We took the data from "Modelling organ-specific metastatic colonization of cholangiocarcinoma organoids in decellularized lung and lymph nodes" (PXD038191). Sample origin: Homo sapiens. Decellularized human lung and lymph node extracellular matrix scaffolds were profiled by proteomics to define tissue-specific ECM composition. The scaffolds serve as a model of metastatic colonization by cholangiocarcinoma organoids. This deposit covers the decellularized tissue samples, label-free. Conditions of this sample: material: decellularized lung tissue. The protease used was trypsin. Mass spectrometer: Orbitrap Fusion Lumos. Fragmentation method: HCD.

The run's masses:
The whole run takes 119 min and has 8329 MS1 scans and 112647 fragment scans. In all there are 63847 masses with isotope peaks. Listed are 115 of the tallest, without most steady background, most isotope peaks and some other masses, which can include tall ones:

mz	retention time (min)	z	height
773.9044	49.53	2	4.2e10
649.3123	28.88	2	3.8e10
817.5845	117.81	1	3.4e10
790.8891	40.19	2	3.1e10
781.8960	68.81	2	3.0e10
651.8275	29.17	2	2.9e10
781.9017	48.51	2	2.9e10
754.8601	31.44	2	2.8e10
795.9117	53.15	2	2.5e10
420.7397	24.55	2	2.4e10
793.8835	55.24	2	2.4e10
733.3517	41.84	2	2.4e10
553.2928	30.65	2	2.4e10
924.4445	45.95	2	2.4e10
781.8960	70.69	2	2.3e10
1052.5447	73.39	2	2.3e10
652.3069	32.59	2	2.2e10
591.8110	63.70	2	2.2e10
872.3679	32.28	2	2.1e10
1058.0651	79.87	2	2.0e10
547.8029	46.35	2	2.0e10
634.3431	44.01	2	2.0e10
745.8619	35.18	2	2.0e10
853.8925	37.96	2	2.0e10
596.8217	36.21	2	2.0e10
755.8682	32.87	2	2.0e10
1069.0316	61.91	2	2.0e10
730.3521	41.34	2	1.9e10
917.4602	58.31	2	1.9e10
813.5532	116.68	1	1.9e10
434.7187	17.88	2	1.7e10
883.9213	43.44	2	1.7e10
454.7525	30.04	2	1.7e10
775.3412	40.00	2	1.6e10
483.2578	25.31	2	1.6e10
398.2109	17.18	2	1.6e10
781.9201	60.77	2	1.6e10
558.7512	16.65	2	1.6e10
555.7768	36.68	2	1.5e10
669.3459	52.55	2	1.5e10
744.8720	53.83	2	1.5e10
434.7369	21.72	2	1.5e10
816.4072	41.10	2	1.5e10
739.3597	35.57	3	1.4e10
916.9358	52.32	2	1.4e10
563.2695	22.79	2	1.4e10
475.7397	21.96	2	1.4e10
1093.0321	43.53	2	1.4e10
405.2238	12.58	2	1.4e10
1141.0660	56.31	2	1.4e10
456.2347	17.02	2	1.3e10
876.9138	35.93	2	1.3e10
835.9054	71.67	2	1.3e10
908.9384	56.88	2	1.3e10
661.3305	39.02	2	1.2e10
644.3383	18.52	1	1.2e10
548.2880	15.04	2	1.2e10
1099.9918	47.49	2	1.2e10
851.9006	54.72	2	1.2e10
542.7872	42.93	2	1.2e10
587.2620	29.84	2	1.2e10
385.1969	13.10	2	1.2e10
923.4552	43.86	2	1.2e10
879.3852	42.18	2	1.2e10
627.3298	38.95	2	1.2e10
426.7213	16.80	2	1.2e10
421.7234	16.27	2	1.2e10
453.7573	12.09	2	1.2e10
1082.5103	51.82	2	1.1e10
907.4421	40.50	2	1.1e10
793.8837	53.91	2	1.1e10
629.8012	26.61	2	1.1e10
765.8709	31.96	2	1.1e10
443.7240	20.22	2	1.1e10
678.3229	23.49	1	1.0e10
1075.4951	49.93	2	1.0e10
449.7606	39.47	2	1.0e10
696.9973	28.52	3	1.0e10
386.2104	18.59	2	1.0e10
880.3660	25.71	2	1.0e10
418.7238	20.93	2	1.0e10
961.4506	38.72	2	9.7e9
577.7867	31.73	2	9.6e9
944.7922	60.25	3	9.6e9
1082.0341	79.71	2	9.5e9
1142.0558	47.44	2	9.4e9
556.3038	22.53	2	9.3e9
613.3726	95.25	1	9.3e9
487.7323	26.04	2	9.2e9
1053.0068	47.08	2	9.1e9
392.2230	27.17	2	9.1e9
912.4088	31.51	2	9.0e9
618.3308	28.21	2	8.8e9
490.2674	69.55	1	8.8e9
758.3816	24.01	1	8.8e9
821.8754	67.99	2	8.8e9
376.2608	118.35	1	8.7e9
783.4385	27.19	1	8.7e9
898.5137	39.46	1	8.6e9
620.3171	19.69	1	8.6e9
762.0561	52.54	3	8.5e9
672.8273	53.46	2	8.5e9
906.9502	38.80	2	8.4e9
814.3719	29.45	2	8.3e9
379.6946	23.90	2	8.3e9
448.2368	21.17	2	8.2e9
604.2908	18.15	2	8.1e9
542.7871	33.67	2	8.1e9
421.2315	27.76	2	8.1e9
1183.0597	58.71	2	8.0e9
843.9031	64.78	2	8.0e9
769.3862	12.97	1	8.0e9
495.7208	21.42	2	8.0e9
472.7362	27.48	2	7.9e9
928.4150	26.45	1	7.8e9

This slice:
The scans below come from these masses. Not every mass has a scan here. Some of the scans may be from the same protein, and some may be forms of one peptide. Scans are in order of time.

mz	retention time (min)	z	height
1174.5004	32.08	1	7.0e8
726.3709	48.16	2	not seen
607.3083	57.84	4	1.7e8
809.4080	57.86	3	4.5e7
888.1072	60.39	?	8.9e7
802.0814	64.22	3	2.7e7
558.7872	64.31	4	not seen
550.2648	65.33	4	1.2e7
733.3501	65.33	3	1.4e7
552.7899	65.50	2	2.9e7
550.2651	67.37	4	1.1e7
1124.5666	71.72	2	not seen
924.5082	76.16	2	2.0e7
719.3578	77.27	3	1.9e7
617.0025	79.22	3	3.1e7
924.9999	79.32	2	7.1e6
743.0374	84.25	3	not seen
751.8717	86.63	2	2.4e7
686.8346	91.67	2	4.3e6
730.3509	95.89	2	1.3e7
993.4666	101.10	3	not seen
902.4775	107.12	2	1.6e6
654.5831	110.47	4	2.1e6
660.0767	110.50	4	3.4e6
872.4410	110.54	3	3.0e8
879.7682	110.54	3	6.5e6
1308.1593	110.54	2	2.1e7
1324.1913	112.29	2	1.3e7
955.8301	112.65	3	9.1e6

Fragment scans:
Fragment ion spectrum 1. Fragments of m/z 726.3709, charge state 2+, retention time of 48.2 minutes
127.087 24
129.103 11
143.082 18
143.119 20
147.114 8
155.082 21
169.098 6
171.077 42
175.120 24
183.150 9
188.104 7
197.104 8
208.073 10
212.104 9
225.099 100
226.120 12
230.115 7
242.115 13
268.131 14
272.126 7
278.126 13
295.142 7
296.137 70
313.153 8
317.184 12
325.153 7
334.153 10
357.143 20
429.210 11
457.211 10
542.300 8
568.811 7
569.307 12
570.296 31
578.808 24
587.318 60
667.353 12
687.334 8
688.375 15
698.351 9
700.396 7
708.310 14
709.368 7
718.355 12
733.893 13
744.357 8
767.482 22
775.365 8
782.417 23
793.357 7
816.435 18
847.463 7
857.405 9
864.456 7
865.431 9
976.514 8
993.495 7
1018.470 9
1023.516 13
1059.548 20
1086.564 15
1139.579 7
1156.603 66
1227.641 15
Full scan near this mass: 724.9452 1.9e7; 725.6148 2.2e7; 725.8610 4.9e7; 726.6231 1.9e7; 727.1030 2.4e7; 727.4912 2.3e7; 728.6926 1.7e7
Identified fragments:
129.103  y1-H2O
147.114  y1
169.098  internal-AP
197.104  a2
212.104  internal-PN
225.099  b2
230.115  internal-TQ
278.126  b3-H2O
295.142  internal-PNT-H2O
296.137  b3
313.153  internal-PNT
457.211  internal-PPDF
569.307  y5-H2O
570.296  y5-NH3
578.808  y10^2
587.318  y5
667.353  internal-PPDFLP
700.396  y6
847.463  y7
865.431  b8
1059.548  y9
1139.579  y10-NH3
1156.603  y10
1227.641  y11
Assignment: SHAPPDFLPNTQK
Reliability: confident, 99%
From: Collagen alpha-6(VI) chain (COL6A6, A6NMZ7)

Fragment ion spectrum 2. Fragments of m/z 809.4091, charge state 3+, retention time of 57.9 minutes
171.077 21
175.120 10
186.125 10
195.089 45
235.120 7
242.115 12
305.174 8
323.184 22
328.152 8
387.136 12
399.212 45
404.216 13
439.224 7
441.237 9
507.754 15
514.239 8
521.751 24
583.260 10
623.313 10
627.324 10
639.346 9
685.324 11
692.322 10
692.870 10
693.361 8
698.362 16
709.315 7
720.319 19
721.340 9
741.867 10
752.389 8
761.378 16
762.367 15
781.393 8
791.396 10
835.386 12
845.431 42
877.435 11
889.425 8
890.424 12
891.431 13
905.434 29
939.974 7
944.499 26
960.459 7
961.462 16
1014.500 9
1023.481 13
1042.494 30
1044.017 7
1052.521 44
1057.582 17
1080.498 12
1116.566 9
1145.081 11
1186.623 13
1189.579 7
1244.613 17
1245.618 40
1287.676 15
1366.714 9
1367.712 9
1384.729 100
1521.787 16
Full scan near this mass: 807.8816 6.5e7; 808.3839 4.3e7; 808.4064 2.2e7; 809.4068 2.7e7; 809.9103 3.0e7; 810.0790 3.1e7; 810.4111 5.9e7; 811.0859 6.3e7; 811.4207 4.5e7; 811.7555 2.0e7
Identified fragments:
175.120  y1
186.125  internal-GK
195.089  b2
235.120  internal-HP
305.174  b3-H2O
323.184  b3
328.152  internal-PTE
387.136  internal-PEC[Carbamidomethyl]
399.212  y3
441.237  internal-PTEL
514.239  y4
521.751  b9^2
583.260  internal-PEC[Carbamidomethyl]PV
627.324  y5
685.324  b12^2
692.870  y12^2
698.362  y6
709.315  b6
720.319  internal-PEC[Carbamidomethyl]PVH
741.867  b13^2
752.389  y13-H2O^2
791.396  b14^2
845.431  y7
877.435  a8
905.434  b8
944.499  y8
1014.500  b18^2
1042.494  b9
1044.017  y18-NH3^2
1052.521  y18^2
1057.582  y9
1116.566  y19^2
1145.081  y20^2
1186.623  y10
1287.676  y11
1366.714  y12-H2O
1367.712  y12-NH3
1384.729  y12
1521.787  y13
Assignment: HGKPEC[Carbamidomethyl]PVHPTELVFALDHSR
Reliability: confident, 99%
From: Collagen alpha-6(VI) chain (COL6A6, A6NMZ7)

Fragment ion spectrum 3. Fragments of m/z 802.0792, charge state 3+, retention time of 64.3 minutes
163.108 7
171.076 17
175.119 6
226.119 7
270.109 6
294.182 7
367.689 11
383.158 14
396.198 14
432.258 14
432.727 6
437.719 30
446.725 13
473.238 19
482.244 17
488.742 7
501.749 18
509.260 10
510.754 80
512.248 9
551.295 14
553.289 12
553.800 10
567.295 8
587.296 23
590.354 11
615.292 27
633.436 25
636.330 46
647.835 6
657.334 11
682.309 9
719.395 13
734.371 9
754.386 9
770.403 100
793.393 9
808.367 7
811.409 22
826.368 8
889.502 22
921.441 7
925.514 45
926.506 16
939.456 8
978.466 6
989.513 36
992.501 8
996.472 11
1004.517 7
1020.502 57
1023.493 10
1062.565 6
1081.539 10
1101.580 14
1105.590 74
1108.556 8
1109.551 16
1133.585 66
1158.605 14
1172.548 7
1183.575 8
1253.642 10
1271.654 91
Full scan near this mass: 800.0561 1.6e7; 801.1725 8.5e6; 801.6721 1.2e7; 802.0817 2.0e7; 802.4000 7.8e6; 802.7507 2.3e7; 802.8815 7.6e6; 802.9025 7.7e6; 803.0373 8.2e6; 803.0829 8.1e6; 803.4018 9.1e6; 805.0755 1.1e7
Identified fragments: none
Assignment: not identified

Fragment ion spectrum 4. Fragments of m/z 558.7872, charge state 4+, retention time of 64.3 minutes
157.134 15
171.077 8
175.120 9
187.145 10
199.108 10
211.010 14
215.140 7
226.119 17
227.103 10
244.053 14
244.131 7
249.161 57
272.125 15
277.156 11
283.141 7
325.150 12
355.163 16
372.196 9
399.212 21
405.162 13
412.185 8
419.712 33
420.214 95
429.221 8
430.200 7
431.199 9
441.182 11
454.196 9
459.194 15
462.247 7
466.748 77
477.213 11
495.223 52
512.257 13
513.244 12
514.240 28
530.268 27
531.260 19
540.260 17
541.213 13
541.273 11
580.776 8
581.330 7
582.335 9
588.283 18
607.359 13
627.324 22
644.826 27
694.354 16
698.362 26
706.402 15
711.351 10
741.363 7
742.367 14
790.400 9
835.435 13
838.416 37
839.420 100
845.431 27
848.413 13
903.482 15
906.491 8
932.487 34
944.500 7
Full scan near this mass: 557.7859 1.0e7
Relative to scan 2, the neutral mass is about 194.09 Da lighter. The peaks in common include that scan's y1, y3, y4, y5, y6, y7 and y8. Shifted by that mass, divided by the ion's charge: scan 2's b8 to 711.351 (b6 here), b9 to 848.413 (b7 here), b12^2 to 588.283 (b10^2 here), b13^2 to 644.826 (b11^2 here), b14^2 to 694.354 (b12^2 here).
Identified fragments:
175.120  y1
399.212  y3
462.247  y12^3
514.240  y4
588.283  b10^2
627.324  y5
644.826  b11^2
694.354  b12^2
698.362  y6
711.351  b6
845.431  y7
848.413  b7
944.500  y8
Assignment: KPEC[Carbamidomethyl]PVHPTELVFALDHSR
Reliability: confident, 99%
From: Collagen alpha-6(VI) chain (COL6A6, A6NMZ7)

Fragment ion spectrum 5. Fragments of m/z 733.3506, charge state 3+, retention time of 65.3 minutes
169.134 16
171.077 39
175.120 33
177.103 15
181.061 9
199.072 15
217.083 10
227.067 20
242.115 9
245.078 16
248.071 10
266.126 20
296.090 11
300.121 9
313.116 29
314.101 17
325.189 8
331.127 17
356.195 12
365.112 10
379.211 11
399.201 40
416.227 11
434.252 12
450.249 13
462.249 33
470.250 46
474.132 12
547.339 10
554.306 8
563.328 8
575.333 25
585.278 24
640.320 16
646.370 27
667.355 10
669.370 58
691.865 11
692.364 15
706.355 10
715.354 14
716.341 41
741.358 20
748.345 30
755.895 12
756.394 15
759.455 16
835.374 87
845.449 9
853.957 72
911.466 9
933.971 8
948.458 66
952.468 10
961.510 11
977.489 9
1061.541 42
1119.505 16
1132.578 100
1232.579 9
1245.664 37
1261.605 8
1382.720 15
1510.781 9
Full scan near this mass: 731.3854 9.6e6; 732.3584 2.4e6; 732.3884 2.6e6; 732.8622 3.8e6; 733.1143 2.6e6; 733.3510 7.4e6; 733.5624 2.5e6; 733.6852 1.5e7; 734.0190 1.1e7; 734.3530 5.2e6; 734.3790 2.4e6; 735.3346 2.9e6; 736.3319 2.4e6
Identified fragments:
175.120  y1
217.083  a2
227.067  b2-H2O
245.078  b2
248.071  internal-SC[Carbamidomethyl]
266.126  internal-GAH
314.101  b3-H2O
325.189  internal-PVGA
379.211  internal-GAHI
462.249  internal-PVGAH
470.250  y4
474.132  b4-H2O
575.333  internal-PVGAHI
585.278  y5
691.865  y12^2
692.364  y12^2 iso1
748.345  y6
755.895  y14^2
756.394  y14^2 iso1
835.374  y7
845.449  y16-NH3^2
853.957  y16^2
933.971  y17^2
948.458  y8
977.489  y18^2
1061.541  y9
1132.578  y10
1232.579  b12-H2O
1245.664  y11
1382.720  y12
1510.781  y14
Assignment: EN[Deamidated]SC[Carbamidomethyl]PVGAHIAILSYN[Deamidated]SHAR
Reliability: confident, 98%
From: Collagen alpha-6(VI) chain (COL6A6, A6NMZ7)

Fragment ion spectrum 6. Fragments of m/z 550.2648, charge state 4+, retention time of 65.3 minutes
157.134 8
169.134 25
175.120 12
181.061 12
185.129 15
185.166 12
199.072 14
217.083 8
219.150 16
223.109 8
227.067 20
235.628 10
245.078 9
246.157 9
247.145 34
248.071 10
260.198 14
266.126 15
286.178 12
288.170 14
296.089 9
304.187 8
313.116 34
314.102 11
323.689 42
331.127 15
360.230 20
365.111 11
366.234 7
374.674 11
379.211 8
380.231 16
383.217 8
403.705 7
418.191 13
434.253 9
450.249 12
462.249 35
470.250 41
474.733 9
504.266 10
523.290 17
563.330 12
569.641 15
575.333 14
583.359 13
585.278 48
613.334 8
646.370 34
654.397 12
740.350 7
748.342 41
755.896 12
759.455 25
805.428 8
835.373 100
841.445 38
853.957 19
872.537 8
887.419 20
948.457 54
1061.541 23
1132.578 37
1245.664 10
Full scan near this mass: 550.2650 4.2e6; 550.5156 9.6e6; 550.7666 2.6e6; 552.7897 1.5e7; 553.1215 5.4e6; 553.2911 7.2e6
The same neutral mass as scan 5, at another charge and at about the same time. The peaks in common include that scan's y6, y7, y8, y9, y10, y11, y14^2 and y16^2.
Identified fragments:
157.134  internal-IA-CO
175.120  y1
185.129  internal-IA
217.083  a2
227.067  b2-H2O
235.628  y4^2
245.078  b2
246.157  y2
248.071  internal-SC[Carbamidomethyl]
266.126  internal-GAH
314.102  b3-H2O
374.674  y6^2
379.211  internal-GAHI
383.217  y3
418.191  y7^2
462.249  internal-PVGAH
470.250  y4
474.733  y8^2
504.266  y14^3
569.641  y16^3
575.333  internal-PVGAHI
585.278  y5
748.342  y6
755.896  y14^2
805.428  y15^2
835.373  y7
853.957  y16^2
948.457  y8
1061.541  y9
1132.578  y10
1245.664  y11
Assignment: EN[Deamidated]SC[Carbamidomethyl]PVGAHIAILSYN[Deamidated]SHAR
Reliability: probable, 95%
From: Collagen alpha-6(VI) chain (COL6A6, A6NMZ7)

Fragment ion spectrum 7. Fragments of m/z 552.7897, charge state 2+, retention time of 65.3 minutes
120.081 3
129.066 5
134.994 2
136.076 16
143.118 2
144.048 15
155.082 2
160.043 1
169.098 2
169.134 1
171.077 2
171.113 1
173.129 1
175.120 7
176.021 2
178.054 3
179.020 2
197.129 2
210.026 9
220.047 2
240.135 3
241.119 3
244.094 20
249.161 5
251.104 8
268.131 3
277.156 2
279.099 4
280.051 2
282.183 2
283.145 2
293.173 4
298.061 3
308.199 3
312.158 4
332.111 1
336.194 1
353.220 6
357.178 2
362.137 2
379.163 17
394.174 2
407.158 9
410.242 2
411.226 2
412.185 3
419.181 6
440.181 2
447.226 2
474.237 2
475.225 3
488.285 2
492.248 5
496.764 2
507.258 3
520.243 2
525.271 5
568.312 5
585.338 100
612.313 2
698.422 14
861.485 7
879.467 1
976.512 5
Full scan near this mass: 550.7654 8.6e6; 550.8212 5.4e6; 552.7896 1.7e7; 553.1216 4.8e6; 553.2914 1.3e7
Identified fragments:
129.066  b2
136.076  imm. Y
169.098  internal-PA
175.120  y1
244.094  b3
249.161  internal-YI-CO
251.104  internal-DY-CO
277.156  internal-YI
279.099  internal-DY
282.183  internal-IPA
293.173  y5^2
379.163  a4
407.158  b4
411.226  internal-PALE
488.285  y4
492.248  a5
520.243  b5
568.312  y5-NH3
585.338  y5
698.422  y6
861.485  y7
976.512  y8
Assignment: GADYIPALER
Reliability: confident, 99%
From: Collagen alpha-6(VI) chain (COL6A6, A6NMZ7)

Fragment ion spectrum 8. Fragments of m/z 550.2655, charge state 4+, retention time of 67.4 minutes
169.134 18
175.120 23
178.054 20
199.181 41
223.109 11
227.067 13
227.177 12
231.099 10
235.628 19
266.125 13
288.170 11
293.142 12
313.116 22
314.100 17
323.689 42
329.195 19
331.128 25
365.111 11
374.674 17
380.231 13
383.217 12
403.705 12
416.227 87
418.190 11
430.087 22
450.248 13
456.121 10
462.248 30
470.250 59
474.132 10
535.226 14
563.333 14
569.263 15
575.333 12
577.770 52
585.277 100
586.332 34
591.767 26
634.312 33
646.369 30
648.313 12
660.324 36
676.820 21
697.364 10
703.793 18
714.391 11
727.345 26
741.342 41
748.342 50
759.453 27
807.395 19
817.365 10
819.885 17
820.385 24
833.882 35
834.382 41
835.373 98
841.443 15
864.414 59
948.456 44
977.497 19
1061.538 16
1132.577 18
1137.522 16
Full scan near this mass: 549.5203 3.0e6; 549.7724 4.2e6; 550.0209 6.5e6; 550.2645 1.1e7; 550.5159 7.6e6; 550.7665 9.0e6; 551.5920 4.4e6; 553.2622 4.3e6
Same precursor as scan 6, but 2 min later. Recurring here: scan 6's y5, y6, y6^2, y7, y7^2, y8, y9 and y10.
Identified fragments:
175.120  y1
227.067  b2-H2O
235.628  y4^2
266.125  internal-GAH
293.142  y5^2
314.100  b3-H2O
374.674  y6^2
383.217  y3
418.190  y7^2
462.248  internal-PVGAH
470.250  y4
474.132  b4-H2O
575.333  internal-PVGAHI
585.277  y5
748.342  y6
807.395  b15^2
817.365  y7-H2O
835.373  y7
948.456  y8
977.497  y18^2
1061.538  y9
1132.577  y10
Assignment: EN[Deamidated]SC[Carbamidomethyl]PVGAHIAILSYN[Deamidated]SHAR
Reliability: likely, 80%
Alternatives: other, unlikely, 20%
From: Collagen alpha-6(VI) chain (COL6A6, A6NMZ7), if the peptide is right

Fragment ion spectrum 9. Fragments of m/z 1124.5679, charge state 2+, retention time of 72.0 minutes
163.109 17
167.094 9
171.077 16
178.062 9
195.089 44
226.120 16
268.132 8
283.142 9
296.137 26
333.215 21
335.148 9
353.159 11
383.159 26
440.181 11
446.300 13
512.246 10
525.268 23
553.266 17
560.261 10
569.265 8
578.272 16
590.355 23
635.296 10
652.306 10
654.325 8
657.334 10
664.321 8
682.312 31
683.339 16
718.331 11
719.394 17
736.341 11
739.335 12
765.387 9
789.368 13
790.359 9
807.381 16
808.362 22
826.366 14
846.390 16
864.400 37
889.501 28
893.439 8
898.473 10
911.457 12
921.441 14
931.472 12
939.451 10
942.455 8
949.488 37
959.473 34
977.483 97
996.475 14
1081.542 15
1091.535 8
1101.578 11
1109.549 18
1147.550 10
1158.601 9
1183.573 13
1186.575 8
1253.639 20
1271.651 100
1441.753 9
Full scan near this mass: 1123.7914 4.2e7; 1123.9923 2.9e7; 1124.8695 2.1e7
Identified fragments: none
Assignment: unknown

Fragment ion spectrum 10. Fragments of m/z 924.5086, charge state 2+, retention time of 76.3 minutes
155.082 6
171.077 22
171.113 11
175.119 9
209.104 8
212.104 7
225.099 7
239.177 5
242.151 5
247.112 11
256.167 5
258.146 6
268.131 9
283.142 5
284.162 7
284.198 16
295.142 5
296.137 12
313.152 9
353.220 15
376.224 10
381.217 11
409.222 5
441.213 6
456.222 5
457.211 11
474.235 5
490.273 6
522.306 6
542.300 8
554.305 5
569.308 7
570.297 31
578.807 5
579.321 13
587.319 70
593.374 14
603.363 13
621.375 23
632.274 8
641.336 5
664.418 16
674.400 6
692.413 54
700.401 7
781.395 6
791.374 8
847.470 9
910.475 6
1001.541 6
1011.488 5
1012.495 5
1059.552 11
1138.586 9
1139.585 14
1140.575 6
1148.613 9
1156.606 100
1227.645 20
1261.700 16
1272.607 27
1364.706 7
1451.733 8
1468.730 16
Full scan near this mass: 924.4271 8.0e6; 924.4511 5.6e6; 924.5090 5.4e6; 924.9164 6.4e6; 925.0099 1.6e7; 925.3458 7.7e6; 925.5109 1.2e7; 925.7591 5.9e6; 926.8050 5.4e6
Against scan 1, this peptide measures about 396.28 Da heavier. Recurring here: that scan's y5, y6, y7, y9, y10, y10^2 and y11. Moved by the same mass: that scan's b2 to 621.375 (b6 here), b3 to 692.413 (b7 here), b8 to 1261.700 (b12 here).
Identified fragments:
171.113  b2
209.104  internal-HA
212.104  internal-PN
225.099  internal-SH
258.146  y2-NH3
284.198  b3
295.142  internal-PNT-H2O
296.137  internal-SHA
313.152  internal-PNT
376.224  y3
409.222  internal-LSHA
441.213  internal-PNTQ
457.211  internal-PPDF
569.308  y5-H2O
570.297  y5-NH3
578.807  y10^2
587.319  y5
603.363  b6-H2O
621.375  b6
664.418  a7
674.400  b7-H2O
692.413  b7
700.401  y6
847.470  y7
1001.541  b10
1059.552  y9
1138.586  y10-H2O
1139.585  y10-NH3
1148.613  b11
1156.606  y10
1227.645  y11
1261.700  b12
1364.706  y12
1451.733  y13
Assignment: VALLSHAPPDFLPNTQK
Reliability: confident, 99%
From: Collagen alpha-6(VI) chain (COL6A6, A6NMZ7)

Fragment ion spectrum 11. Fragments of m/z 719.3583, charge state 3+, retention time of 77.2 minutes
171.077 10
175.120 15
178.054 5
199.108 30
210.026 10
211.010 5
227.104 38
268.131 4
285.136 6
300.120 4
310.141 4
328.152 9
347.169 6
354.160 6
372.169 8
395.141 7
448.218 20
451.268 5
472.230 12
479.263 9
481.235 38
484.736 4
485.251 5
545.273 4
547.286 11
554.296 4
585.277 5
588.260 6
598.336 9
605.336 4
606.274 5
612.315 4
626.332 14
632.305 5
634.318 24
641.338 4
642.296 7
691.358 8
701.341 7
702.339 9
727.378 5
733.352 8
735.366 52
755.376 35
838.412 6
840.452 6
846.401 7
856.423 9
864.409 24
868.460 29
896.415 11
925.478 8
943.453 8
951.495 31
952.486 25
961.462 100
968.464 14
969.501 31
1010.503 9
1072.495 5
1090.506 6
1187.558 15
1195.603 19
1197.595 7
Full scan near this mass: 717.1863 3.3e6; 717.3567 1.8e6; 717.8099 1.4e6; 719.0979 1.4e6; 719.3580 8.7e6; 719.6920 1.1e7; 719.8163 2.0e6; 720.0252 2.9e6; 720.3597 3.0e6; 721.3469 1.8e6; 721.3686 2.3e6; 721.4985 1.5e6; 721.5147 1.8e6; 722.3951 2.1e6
Identified fragments:
175.120  y1
199.108  internal-TP
227.104  internal-PE
285.136  internal-HF
310.141  internal-TPE-H2O
328.152  internal-TPE
347.169  y3
448.218  y4
451.268  a4
472.230  y9-H2O^2
479.263  b4
481.235  y9^2
547.286  y5
585.277  y11-H2O^2
598.336  a5
626.332  b5
634.318  y6
727.378  a6
735.366  y7
755.376  b6
846.401  y8-H2O
864.409  y8
868.460  b7
943.453  y9-H2O
951.495  b8-H2O
961.462  y9
969.501  b8
1072.495  y10-H2O
1090.506  y10
1187.558  y11
1195.603  b10
Assignment: LLDHFEITPEPETSVTGDR
Reliability: confident, 99%
From: Collagen alpha-6(VI) chain (COL6A6, A6NMZ7)

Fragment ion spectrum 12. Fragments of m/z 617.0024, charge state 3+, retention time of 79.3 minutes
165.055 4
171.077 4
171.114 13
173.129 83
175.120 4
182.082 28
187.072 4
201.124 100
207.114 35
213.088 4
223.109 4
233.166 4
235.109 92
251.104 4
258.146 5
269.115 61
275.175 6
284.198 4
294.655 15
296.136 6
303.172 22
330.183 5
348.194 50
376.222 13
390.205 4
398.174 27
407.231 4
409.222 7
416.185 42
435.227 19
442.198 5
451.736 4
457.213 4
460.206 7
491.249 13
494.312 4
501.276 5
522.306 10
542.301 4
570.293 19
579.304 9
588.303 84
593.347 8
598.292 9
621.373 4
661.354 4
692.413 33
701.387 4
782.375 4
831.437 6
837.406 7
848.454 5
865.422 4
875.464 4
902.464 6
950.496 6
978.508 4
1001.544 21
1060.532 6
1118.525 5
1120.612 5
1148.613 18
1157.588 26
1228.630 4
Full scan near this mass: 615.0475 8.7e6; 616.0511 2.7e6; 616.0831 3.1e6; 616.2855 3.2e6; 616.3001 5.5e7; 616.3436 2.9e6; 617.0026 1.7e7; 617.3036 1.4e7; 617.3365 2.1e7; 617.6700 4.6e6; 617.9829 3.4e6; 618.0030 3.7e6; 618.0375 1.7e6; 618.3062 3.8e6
Against scan 10, this peptide measures about 0.98 Da heavier. The peaks in common include scan 10's b2, b3, b6, b7, b10, b11 and y3. Moved by the same mass: that scan's y5 to 588.303, y6 to 701.387, y7 to 848.454, y9 to 1060.532, y10 to 1157.588.
Identified fragments:
171.114  b2
258.146  y2-NH3
275.175  y2
284.198  b3
294.655  y5^2
296.136  internal-SHA
376.222  y3
409.222  internal-LSHA
442.198  internal-PN[Deamidated]TQ
457.213  internal-PPDF
491.249  y4
501.276  b10^2
570.293  y5-H2O
579.304  y10^2
588.303  y5
621.373  b6
692.413  b7
701.387  y6
831.437  y7-NH3
848.454  y7
875.464  y16^2
1001.544  b10
1060.532  y9
1148.613  b11
1157.588  y10
1228.630  y11
Assignment: VALLSHAPPDFLPN[Deamidated]TQK
Reliability: confident, 99%
From: Collagen alpha-6(VI) chain (COL6A6, A6NMZ7)

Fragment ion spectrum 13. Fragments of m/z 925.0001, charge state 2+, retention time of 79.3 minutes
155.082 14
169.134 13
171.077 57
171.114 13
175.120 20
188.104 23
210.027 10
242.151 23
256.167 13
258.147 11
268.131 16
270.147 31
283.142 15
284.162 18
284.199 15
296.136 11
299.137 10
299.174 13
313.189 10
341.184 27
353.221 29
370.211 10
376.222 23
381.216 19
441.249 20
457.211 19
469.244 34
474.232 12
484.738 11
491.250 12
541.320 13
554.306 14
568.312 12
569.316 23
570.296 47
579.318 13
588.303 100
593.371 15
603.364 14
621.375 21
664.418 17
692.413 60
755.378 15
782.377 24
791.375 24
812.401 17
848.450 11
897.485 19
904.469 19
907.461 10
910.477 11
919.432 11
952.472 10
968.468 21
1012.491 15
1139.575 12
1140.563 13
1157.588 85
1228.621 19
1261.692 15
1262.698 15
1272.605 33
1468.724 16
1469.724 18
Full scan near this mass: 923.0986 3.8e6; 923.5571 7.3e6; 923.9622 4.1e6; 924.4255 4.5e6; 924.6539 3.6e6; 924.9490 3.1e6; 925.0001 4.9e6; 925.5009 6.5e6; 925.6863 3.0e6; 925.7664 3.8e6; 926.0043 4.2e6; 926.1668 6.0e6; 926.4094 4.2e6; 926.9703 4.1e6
Same neutral mass as scan 12, in a different charge state and at about the same time. Shared peaks include that scan's b6, b7, y3, y4, y5, y7, y10 and y11.
Identified fragments:
171.114  b2
258.147  y2-NH3
284.199  b3
296.136  internal-SHA
376.222  y3
457.211  internal-PPDF
491.250  y4
570.296  y5-H2O
588.303  y5
603.364  b6-H2O
621.375  b6
664.418  a7
692.413  b7
848.450  y7
1139.575  y10-H2O
1140.563  y10-NH3
1157.588  y10
1228.621  y11
1261.692  b12
1262.698  b12 iso1
Assignment: VALLSHAPPDFLPN[Deamidated]TQK
Reliability: probable, 95%
From: Collagen alpha-6(VI) chain (COL6A6, A6NMZ7)

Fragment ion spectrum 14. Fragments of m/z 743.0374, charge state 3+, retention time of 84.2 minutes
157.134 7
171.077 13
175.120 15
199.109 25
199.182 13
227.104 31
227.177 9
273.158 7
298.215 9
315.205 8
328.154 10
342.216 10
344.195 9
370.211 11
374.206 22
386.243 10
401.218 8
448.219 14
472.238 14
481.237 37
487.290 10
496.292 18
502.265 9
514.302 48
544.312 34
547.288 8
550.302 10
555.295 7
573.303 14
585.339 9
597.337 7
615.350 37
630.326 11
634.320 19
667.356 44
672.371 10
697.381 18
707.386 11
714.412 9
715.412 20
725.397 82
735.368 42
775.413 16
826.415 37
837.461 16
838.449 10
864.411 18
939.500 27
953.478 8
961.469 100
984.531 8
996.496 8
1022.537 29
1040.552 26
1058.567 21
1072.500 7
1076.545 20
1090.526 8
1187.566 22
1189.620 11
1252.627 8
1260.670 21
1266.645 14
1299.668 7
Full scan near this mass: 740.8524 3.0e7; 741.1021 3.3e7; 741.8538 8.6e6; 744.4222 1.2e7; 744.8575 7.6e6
Compared with scan 11, the neutral mass is about 71.04 Da heavier. Shared peaks include that scan's y4, y5, y6, y7, y8, y9, y9^2 and y11. Moved by the same mass: scan 11's b4 to 550.302 (b5 here), b6 to 826.415 (b7 here), b7 to 939.500 (b8 here), b8 to 1040.552 (b9 here), b10 to 1266.645 (b11 here).
Identified fragments:
157.134  a2
175.120  y1
298.215  b3
328.154  internal-TPE
448.219  y4
481.237  y9^2
547.288  y5
550.302  b5
634.320  y6
735.368  y7
826.415  b7
864.411  y8
939.500  b8
961.469  y9
1022.537  b9-H2O
1040.552  b9
1072.500  y10-H2O
1187.566  y11
1266.645  b11
Assignment: ALLDHFEITPEPETSVTGDR
Reliability: confident, 99%
From: Collagen alpha-6(VI) chain (COL6A6, A6NMZ7)

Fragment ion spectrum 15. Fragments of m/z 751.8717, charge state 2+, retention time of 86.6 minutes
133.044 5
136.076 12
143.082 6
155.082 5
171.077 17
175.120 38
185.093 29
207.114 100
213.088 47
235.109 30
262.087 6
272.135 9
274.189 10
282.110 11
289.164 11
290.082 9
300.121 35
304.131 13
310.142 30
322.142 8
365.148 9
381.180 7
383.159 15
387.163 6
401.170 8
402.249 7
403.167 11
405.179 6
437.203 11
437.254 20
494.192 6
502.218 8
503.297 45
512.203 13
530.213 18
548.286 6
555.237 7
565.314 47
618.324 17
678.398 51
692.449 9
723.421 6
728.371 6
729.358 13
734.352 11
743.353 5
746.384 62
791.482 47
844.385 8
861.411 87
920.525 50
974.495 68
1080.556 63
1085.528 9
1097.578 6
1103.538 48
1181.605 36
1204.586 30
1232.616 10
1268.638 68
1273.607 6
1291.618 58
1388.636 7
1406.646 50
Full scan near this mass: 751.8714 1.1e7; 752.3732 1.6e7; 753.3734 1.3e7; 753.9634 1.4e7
Identified fragments:
133.044  imm. C(cam)
136.076  imm. Y
175.120  y1
207.114  a2
235.109  b2
262.087  internal-TC[Carbamidomethyl]
274.189  y2
290.082  internal-C[Carbamidomethyl]E
304.131  b3-H2O
322.142  b3
403.167  internal-C[Carbamidomethyl]EL
405.179  b4-H2O
437.254  y3
548.286  y4-NH3
565.314  y4
678.398  y5
743.353  precursor-NH3^2
791.482  y6
920.525  y7
1080.556  y8
1181.605  y9
1268.638  y10
Assignment: SFSTC[Carbamidomethyl]ELIQYVR
Reliability: confident, 99%
From: Collagen alpha-6(VI) chain (COL6A6, A6NMZ7)

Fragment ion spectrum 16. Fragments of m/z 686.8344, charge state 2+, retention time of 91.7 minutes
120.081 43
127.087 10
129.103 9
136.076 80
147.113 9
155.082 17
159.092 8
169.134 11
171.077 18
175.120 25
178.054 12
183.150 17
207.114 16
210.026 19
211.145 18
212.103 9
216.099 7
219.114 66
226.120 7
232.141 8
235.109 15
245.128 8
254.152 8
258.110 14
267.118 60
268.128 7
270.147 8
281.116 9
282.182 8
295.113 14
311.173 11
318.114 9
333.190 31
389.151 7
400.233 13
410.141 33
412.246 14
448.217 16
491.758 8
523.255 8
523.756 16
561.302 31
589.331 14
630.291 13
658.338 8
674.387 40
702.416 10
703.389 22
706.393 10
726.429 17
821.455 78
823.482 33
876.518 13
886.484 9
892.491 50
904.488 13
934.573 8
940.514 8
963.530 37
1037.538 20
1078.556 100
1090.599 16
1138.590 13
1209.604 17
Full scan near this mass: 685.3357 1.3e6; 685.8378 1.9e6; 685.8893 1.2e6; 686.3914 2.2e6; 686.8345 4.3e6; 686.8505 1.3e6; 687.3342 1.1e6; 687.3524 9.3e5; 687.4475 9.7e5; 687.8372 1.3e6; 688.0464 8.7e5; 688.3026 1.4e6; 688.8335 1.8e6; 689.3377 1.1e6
Identified fragments:
120.081  imm. F
136.076  imm. Y
175.120  y1
219.114  internal-AF
245.128  y2-NH3
258.110  internal-DAA
267.118  a2
295.113  b2
318.114  internal-MDA
333.190  y3
389.151  internal-MDAA
410.141  b3
448.217  y4
561.302  y5
674.387  y6
821.455  y7
892.491  y8
963.530  y9
1078.556  y10
1209.604  y11
Assignment: YMDAAFLLDASR
Reliability: confident, 99%
From: Collagen alpha-6(VI) chain (COL6A6, A6NMZ7)

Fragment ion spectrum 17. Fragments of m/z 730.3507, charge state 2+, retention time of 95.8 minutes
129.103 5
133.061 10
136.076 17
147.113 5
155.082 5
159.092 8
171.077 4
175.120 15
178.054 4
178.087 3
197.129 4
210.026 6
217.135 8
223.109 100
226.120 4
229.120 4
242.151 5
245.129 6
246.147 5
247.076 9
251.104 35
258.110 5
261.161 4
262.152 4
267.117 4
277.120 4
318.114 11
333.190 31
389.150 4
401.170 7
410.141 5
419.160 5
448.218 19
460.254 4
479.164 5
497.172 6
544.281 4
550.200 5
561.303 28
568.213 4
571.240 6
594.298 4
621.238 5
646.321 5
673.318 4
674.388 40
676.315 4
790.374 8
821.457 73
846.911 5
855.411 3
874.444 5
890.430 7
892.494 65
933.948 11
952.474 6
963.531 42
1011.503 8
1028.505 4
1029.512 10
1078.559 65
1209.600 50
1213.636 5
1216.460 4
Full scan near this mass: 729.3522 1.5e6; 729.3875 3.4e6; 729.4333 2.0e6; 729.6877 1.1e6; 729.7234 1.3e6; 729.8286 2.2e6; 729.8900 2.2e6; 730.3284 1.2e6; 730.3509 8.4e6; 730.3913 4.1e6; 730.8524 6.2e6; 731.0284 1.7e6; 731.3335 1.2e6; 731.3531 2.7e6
Against scan 16, the neutral mass is about 87.03 Da heavier. Shared peaks include scan 16's y4, y5, y6, y7, y8, y9, y10 and y11. Moved by the same mass: that scan's b3 to 497.172 (b4 here).
Identified fragments:
136.076  imm. Y
175.120  y1
223.109  a2
229.120  internal-LD
245.129  y2-NH3
247.076  internal-MD
251.104  b2
258.110  internal-DAA
261.161  internal-FL
262.152  y2
318.114  internal-MDA
333.190  y3
389.150  internal-MDAA
410.141  internal-YMD
448.218  y4
479.164  b4-H2O
497.172  b4
544.281  y5-NH3
550.200  b5-H2O
561.303  y5
568.213  b5
621.238  b6-H2O
674.388  y6
821.457  y7
892.494  y8
963.531  y9
1078.559  y10
1209.600  y11
Assignment: SYMDAAFLLDASR
Reliability: confident, 99%
From: Collagen alpha-6(VI) chain (COL6A6, A6NMZ7)

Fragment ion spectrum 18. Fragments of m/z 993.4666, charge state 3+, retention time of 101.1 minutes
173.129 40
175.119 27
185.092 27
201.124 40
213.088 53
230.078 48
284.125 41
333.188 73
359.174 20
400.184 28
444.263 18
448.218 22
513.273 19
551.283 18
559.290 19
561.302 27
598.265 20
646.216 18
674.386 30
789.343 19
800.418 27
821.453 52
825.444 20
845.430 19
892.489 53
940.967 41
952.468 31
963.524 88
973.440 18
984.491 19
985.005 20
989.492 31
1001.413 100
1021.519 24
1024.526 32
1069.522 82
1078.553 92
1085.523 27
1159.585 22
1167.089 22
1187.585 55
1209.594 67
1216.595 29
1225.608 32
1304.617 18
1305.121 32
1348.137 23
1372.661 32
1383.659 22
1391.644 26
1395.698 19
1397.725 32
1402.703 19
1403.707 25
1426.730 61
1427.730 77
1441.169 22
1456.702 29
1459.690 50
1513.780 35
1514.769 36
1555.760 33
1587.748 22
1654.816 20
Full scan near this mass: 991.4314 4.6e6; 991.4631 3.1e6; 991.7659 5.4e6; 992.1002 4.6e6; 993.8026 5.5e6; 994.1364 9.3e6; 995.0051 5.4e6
Compared with scan 17, this peptide measures about 1518.69 Da heavier. Shared peaks include that scan's y4, y5, y6, y7, y8, y9, y10 and y11.
Identified fragments:
175.119  y1
185.092  a2
213.088  b2
284.125  b3
333.188  y3
448.218  y4
561.302  y5
598.265  b11^2
646.216  b6
674.386  y6
821.453  y7
892.489  y8
940.967  y17^2
963.524  y9
989.492  y18^2
1001.413  b9
1078.553  y10
1167.089  y21^2
1209.594  y11
1304.617  y23^2
1305.121  y23^2 iso1
1348.137  y24^2
1372.661  y12
1383.659  y25^2
1391.644  b13
1441.169  y26^2
1459.690  y13
1587.748  y14
Assignment: PDASC[Carbamidomethyl]DQARPPPVQSYMDAAFLLDASR
Reliability: confident, 99%
From: Collagen alpha-6(VI) chain (COL6A6, A6NMZ7)

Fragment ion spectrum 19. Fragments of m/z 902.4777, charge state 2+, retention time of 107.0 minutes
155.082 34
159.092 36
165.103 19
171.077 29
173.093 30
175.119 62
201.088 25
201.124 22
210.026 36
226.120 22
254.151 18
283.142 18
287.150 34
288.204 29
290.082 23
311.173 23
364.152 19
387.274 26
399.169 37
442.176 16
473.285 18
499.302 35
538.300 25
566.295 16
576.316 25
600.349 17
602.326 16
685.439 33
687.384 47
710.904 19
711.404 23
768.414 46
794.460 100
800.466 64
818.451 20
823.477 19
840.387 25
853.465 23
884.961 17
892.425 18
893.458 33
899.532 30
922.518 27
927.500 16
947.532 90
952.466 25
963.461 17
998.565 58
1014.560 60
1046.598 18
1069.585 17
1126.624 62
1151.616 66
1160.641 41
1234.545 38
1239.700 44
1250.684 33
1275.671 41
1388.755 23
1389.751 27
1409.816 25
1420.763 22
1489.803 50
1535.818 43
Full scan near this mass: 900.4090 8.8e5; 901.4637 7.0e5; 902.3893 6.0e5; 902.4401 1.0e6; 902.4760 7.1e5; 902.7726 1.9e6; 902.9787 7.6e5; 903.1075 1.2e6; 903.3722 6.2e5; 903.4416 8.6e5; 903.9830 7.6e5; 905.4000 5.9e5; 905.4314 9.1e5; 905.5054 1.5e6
Identified fragments:
159.092  imm. W
175.119  y1
287.150  a2
288.204  y2
399.169  b3-NH3
499.302  y4
600.349  y5
687.384  y6
800.466  y7
840.387  b7-NH3
947.532  y8
1046.598  y9
1160.641  y10
1275.671  y11
1388.755  y12
1389.751  y12 iso1
1489.803  y13
Assignment: QWTLDNVFLSTPNLR
Reliability: confident, 99%
From: Collagen alpha-6(VI) chain (COL6A6, A6NMZ7)

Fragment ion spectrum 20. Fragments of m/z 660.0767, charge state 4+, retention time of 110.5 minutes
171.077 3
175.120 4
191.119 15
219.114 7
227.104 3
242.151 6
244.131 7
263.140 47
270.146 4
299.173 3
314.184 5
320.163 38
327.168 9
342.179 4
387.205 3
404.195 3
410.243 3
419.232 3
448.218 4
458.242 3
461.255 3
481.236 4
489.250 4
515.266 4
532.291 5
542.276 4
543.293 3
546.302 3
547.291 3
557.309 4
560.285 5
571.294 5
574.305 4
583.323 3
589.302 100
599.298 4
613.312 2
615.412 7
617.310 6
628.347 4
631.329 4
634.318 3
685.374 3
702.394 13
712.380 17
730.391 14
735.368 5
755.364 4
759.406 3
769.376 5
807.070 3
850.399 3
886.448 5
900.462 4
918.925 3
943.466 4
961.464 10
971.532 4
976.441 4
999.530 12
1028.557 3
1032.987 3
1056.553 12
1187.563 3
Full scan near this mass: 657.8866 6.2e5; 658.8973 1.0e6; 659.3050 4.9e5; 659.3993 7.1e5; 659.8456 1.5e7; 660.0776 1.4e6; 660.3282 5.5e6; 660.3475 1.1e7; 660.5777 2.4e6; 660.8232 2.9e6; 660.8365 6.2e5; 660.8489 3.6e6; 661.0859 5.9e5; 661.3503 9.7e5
Against scan 14, the neutral mass is about 410.19 Da heavier. Recurring here: scan 14's y1, y4, y5, y6, y7, y9, y9^2 and y11.
Identified fragments:
175.120  y1
191.119  a2
219.114  b2
314.184  b3-H2O
448.218  y4
481.236  y9^2
543.293  b10^2
547.291  y5
634.318  y6
735.368  y7
769.376  y21^3
807.070  y22^3
850.399  y15^2
918.925  y16^2
961.464  y9
976.441  y17^2
1032.987  y18^2
1187.563  y11
Assignment: AFLGALLDHFEITPEPETSVTGDR plus a sodium ion in place of a proton (+21.982 Da), site not determined
Reliability: probable, 90%
From: Collagen alpha-6(VI) chain (COL6A6, A6NMZ7)

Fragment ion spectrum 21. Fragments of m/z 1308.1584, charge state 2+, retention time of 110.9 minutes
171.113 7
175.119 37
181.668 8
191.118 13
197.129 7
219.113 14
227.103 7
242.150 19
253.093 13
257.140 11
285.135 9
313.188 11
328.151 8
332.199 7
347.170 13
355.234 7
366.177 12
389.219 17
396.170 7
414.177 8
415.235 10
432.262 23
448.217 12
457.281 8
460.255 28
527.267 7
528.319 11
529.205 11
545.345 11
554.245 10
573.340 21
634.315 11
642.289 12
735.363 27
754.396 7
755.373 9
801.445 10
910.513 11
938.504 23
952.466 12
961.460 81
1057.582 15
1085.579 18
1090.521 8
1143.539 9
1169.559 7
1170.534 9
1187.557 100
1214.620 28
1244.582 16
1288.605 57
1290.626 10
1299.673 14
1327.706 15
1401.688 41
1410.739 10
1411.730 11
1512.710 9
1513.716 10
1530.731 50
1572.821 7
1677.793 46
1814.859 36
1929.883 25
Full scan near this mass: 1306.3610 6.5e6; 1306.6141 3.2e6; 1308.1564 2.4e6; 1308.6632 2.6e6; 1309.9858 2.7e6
Relative to scan 20, this peptide measures about 21.98 Da lighter. Shared peaks include that scan's b2, y1, y4, y6, y7, y9 and y11.
Identified fragments:
171.113  internal-LG
175.119  y1
191.118  a2
219.113  b2
227.103  internal-PE
242.150  internal-LGA
253.093  internal-DH
257.140  internal-HF-CO
285.135  internal-HF
328.151  internal-TPE
332.199  b3
347.170  y3
355.234  internal-LGAL
366.177  internal-LDH
389.219  b4
396.170  internal-HFE-H2O
414.177  internal-HFE
432.262  a5
448.217  y4
460.255  b5
529.205  internal-DHFE
545.345  a6
554.245  internal-PEPET
573.340  b6
634.315  y6
735.363  y7
754.396  b14-H2O^2
801.445  b8
910.513  a9
938.504  b9
961.460  y9
1057.582  a10
1085.579  b10
1170.534  y11-NH3
1187.557  y11
1214.620  b11
1288.605  y12
1327.706  b12
1401.688  y13
1410.739  b13-H2O
1411.730  b13-H2O iso1
1512.710  y14-H2O
1513.716  y14-NH3
1530.731  y14
1677.793  y15
1814.859  y16
1929.883  y17
Assignment: AFLGALLDHFEITPEPETSVTGDR
Reliability: confident, 99%
From: Collagen alpha-6(VI) chain (COL6A6, A6NMZ7)

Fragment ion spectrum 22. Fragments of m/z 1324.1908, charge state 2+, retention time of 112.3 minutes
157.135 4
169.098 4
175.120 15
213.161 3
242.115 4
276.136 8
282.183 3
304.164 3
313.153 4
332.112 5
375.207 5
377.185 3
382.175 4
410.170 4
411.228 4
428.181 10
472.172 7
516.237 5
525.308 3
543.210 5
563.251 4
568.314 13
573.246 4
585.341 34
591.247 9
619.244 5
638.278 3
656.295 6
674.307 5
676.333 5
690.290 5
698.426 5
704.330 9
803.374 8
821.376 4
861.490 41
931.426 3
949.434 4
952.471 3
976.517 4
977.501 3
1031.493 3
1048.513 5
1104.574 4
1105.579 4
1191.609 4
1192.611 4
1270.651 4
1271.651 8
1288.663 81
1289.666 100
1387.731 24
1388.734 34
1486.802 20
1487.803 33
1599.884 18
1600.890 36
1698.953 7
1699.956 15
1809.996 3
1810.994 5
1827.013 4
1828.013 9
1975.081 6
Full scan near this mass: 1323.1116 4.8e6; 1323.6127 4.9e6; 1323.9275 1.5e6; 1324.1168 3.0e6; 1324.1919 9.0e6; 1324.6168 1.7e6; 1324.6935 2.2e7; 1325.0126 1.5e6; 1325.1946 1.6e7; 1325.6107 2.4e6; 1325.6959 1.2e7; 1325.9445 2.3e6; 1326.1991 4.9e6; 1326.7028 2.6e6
Compared with scan 7, this peptide measures about 1542.80 Da heavier. Shared peaks include that scan's y1, y5, y6, y7 and y8.
Identified fragments:
157.135  a2
169.098  internal-PA
175.120  y1
213.161  internal-VI
242.115  internal-PSG
276.136  internal-FQ
282.183  internal-IPA
304.164  y2
313.153  internal-PSGA
332.112  internal-DDT
375.207  internal-FQV
377.185  internal-TFQ
411.228  internal-PALE
428.181  internal-PSGAD
516.237  b5
568.314  y5-NH3
585.341  y5
591.247  internal-PSGADY
656.295  b7-H2O
674.307  b7
698.426  y6
821.376  b8
861.490  y7
931.426  b9-H2O
949.434  b9
976.517  y8
1104.574  y10
1105.579  y10 iso1
1191.609  y11
1192.611  y11 iso1
1270.651  y12-H2O
1288.663  y12
1289.666  y12 iso1
1387.731  y13
1388.734  y13 iso1
1486.802  y14
1487.803  y14 iso1
1599.884  y15
1698.953  y16
1809.996  y17-NH3
1810.994  y17-NH3 iso1
1827.013  y17
Assignment: AIDDTGTFQVIVVPSGADYIPALER
Reliability: confident, 99%
From: Collagen alpha-6(VI) chain (COL6A6, A6NMZ7)

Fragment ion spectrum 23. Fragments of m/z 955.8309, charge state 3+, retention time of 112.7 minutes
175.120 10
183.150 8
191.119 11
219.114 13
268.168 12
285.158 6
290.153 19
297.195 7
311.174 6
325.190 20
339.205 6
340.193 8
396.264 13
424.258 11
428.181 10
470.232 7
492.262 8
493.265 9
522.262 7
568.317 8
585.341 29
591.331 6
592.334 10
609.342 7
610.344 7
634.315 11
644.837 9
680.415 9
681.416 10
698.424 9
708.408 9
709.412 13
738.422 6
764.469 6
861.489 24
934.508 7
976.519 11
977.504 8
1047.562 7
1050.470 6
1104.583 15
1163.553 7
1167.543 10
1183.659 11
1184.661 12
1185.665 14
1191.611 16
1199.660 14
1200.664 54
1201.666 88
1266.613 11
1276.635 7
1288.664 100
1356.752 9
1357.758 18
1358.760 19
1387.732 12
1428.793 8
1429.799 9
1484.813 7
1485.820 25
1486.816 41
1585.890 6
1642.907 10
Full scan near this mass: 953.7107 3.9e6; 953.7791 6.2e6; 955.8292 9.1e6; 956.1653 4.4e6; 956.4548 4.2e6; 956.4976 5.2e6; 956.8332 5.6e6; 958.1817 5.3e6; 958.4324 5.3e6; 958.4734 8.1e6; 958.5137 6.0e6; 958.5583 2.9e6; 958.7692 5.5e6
Relative to scan 22, the neutral mass is about 218.10 Da heavier. Shared peaks include that scan's y6, y7, y8, y10, y11, y12, y13 and y14. Shifted by that mass: scan 22's b9 to 1167.543 (b11 here).
Identified fragments:
175.120  y1
191.119  a2
219.114  b2
290.153  b3
428.181  internal-PSGAD
568.317  y5-NH3
585.341  y5
644.837  y12^2
680.415  y6-H2O
698.424  y6
861.489  y7
976.519  y8
1047.562  y9
1104.583  y10
1167.543  b11
1191.611  y11
1266.613  b12
1288.664  y12
1387.732  y13
1486.816  y14
Assignment: AFAIDDTGTFQVIVVPSGADYIPALER
Reliability: confident, 99%
From: Collagen alpha-6(VI) chain (COL6A6, A6NMZ7)

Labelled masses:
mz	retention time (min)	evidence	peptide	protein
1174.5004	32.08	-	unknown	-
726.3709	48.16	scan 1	SHAPPDFLPNTQK	COL6A6
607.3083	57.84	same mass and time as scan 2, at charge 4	HGKPEC[Carbamidomethyl]PVHPTELVFALDHSR	COL6A6
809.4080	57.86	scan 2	HGKPEC[Carbamidomethyl]PVHPTELVFALDHSR	COL6A6
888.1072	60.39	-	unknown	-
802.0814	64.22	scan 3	unknown	-
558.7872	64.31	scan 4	KPEC[Carbamidomethyl]PVHPTELVFALDHSR	COL6A6
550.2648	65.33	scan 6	EN[Deamidated]SC[Carbamidomethyl]PVGAHIAILSYN[Deamidated]SHAR	COL6A6
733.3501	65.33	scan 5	EN[Deamidated]SC[Carbamidomethyl]PVGAHIAILSYN[Deamidated]SHAR	COL6A6
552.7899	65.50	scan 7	GADYIPALER	COL6A6
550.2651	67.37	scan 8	EN[Deamidated]SC[Carbamidomethyl]PVGAHIAILSYN[Deamidated]SHAR (uncertain)	COL6A6, if the peptide is right
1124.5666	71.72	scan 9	unknown	-
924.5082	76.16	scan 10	VALLSHAPPDFLPNTQK	COL6A6
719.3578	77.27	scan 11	LLDHFEITPEPETSVTGDR	COL6A6
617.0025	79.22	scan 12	VALLSHAPPDFLPN[Deamidated]TQK	COL6A6
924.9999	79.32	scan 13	VALLSHAPPDFLPN[Deamidated]TQK	COL6A6
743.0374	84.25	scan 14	ALLDHFEITPEPETSVTGDR	COL6A6
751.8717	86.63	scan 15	SFSTC[Carbamidomethyl]ELIQYVR	COL6A6
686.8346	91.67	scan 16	YMDAAFLLDASR	COL6A6
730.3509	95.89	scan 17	SYMDAAFLLDASR	COL6A6
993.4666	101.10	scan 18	PDASC[Carbamidomethyl]DQARPPPVQSYMDAAFLLDASR	COL6A6
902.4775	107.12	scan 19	QWTLDNVFLSTPNLR	COL6A6
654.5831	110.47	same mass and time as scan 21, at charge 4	AFLGALLDHFEITPEPETSVTGDR	COL6A6
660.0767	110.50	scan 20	AFLGALLDHFEITPEPETSVTGDR with a sodium ion in place of a proton (+21.982 Da); the site is not settled	COL6A6
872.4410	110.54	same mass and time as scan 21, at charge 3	AFLGALLDHFEITPEPETSVTGDR	COL6A6
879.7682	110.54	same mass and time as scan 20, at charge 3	AFLGALLDHFEITPEPETSVTGDR + a sodium ion in place of a proton (+21.982 Da) (site open)	COL6A6
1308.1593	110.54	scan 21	AFLGALLDHFEITPEPETSVTGDR	COL6A6
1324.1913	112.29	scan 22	AIDDTGTFQVIVVPSGADYIPALER	COL6A6
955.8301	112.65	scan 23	AFAIDDTGTFQVIVVPSGADYIPALER	COL6A6

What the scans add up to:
- Scans 1, 2, 4, 5, 6, 7, 10, 11, 12, 13, 14, 15, 16, 17, 18, 19, 20, 21, 22 and 23: 16 peptides of Collagen alpha-6(VI) chain (COL6A6, A6NMZ7). These scans cover residues 1728-1739, 1746-1766, 1791-1810, 1909-1935, 1948-1974, 1986-2026 and 2066-2080 of its 2263 residues. Scan 8 may belong here too.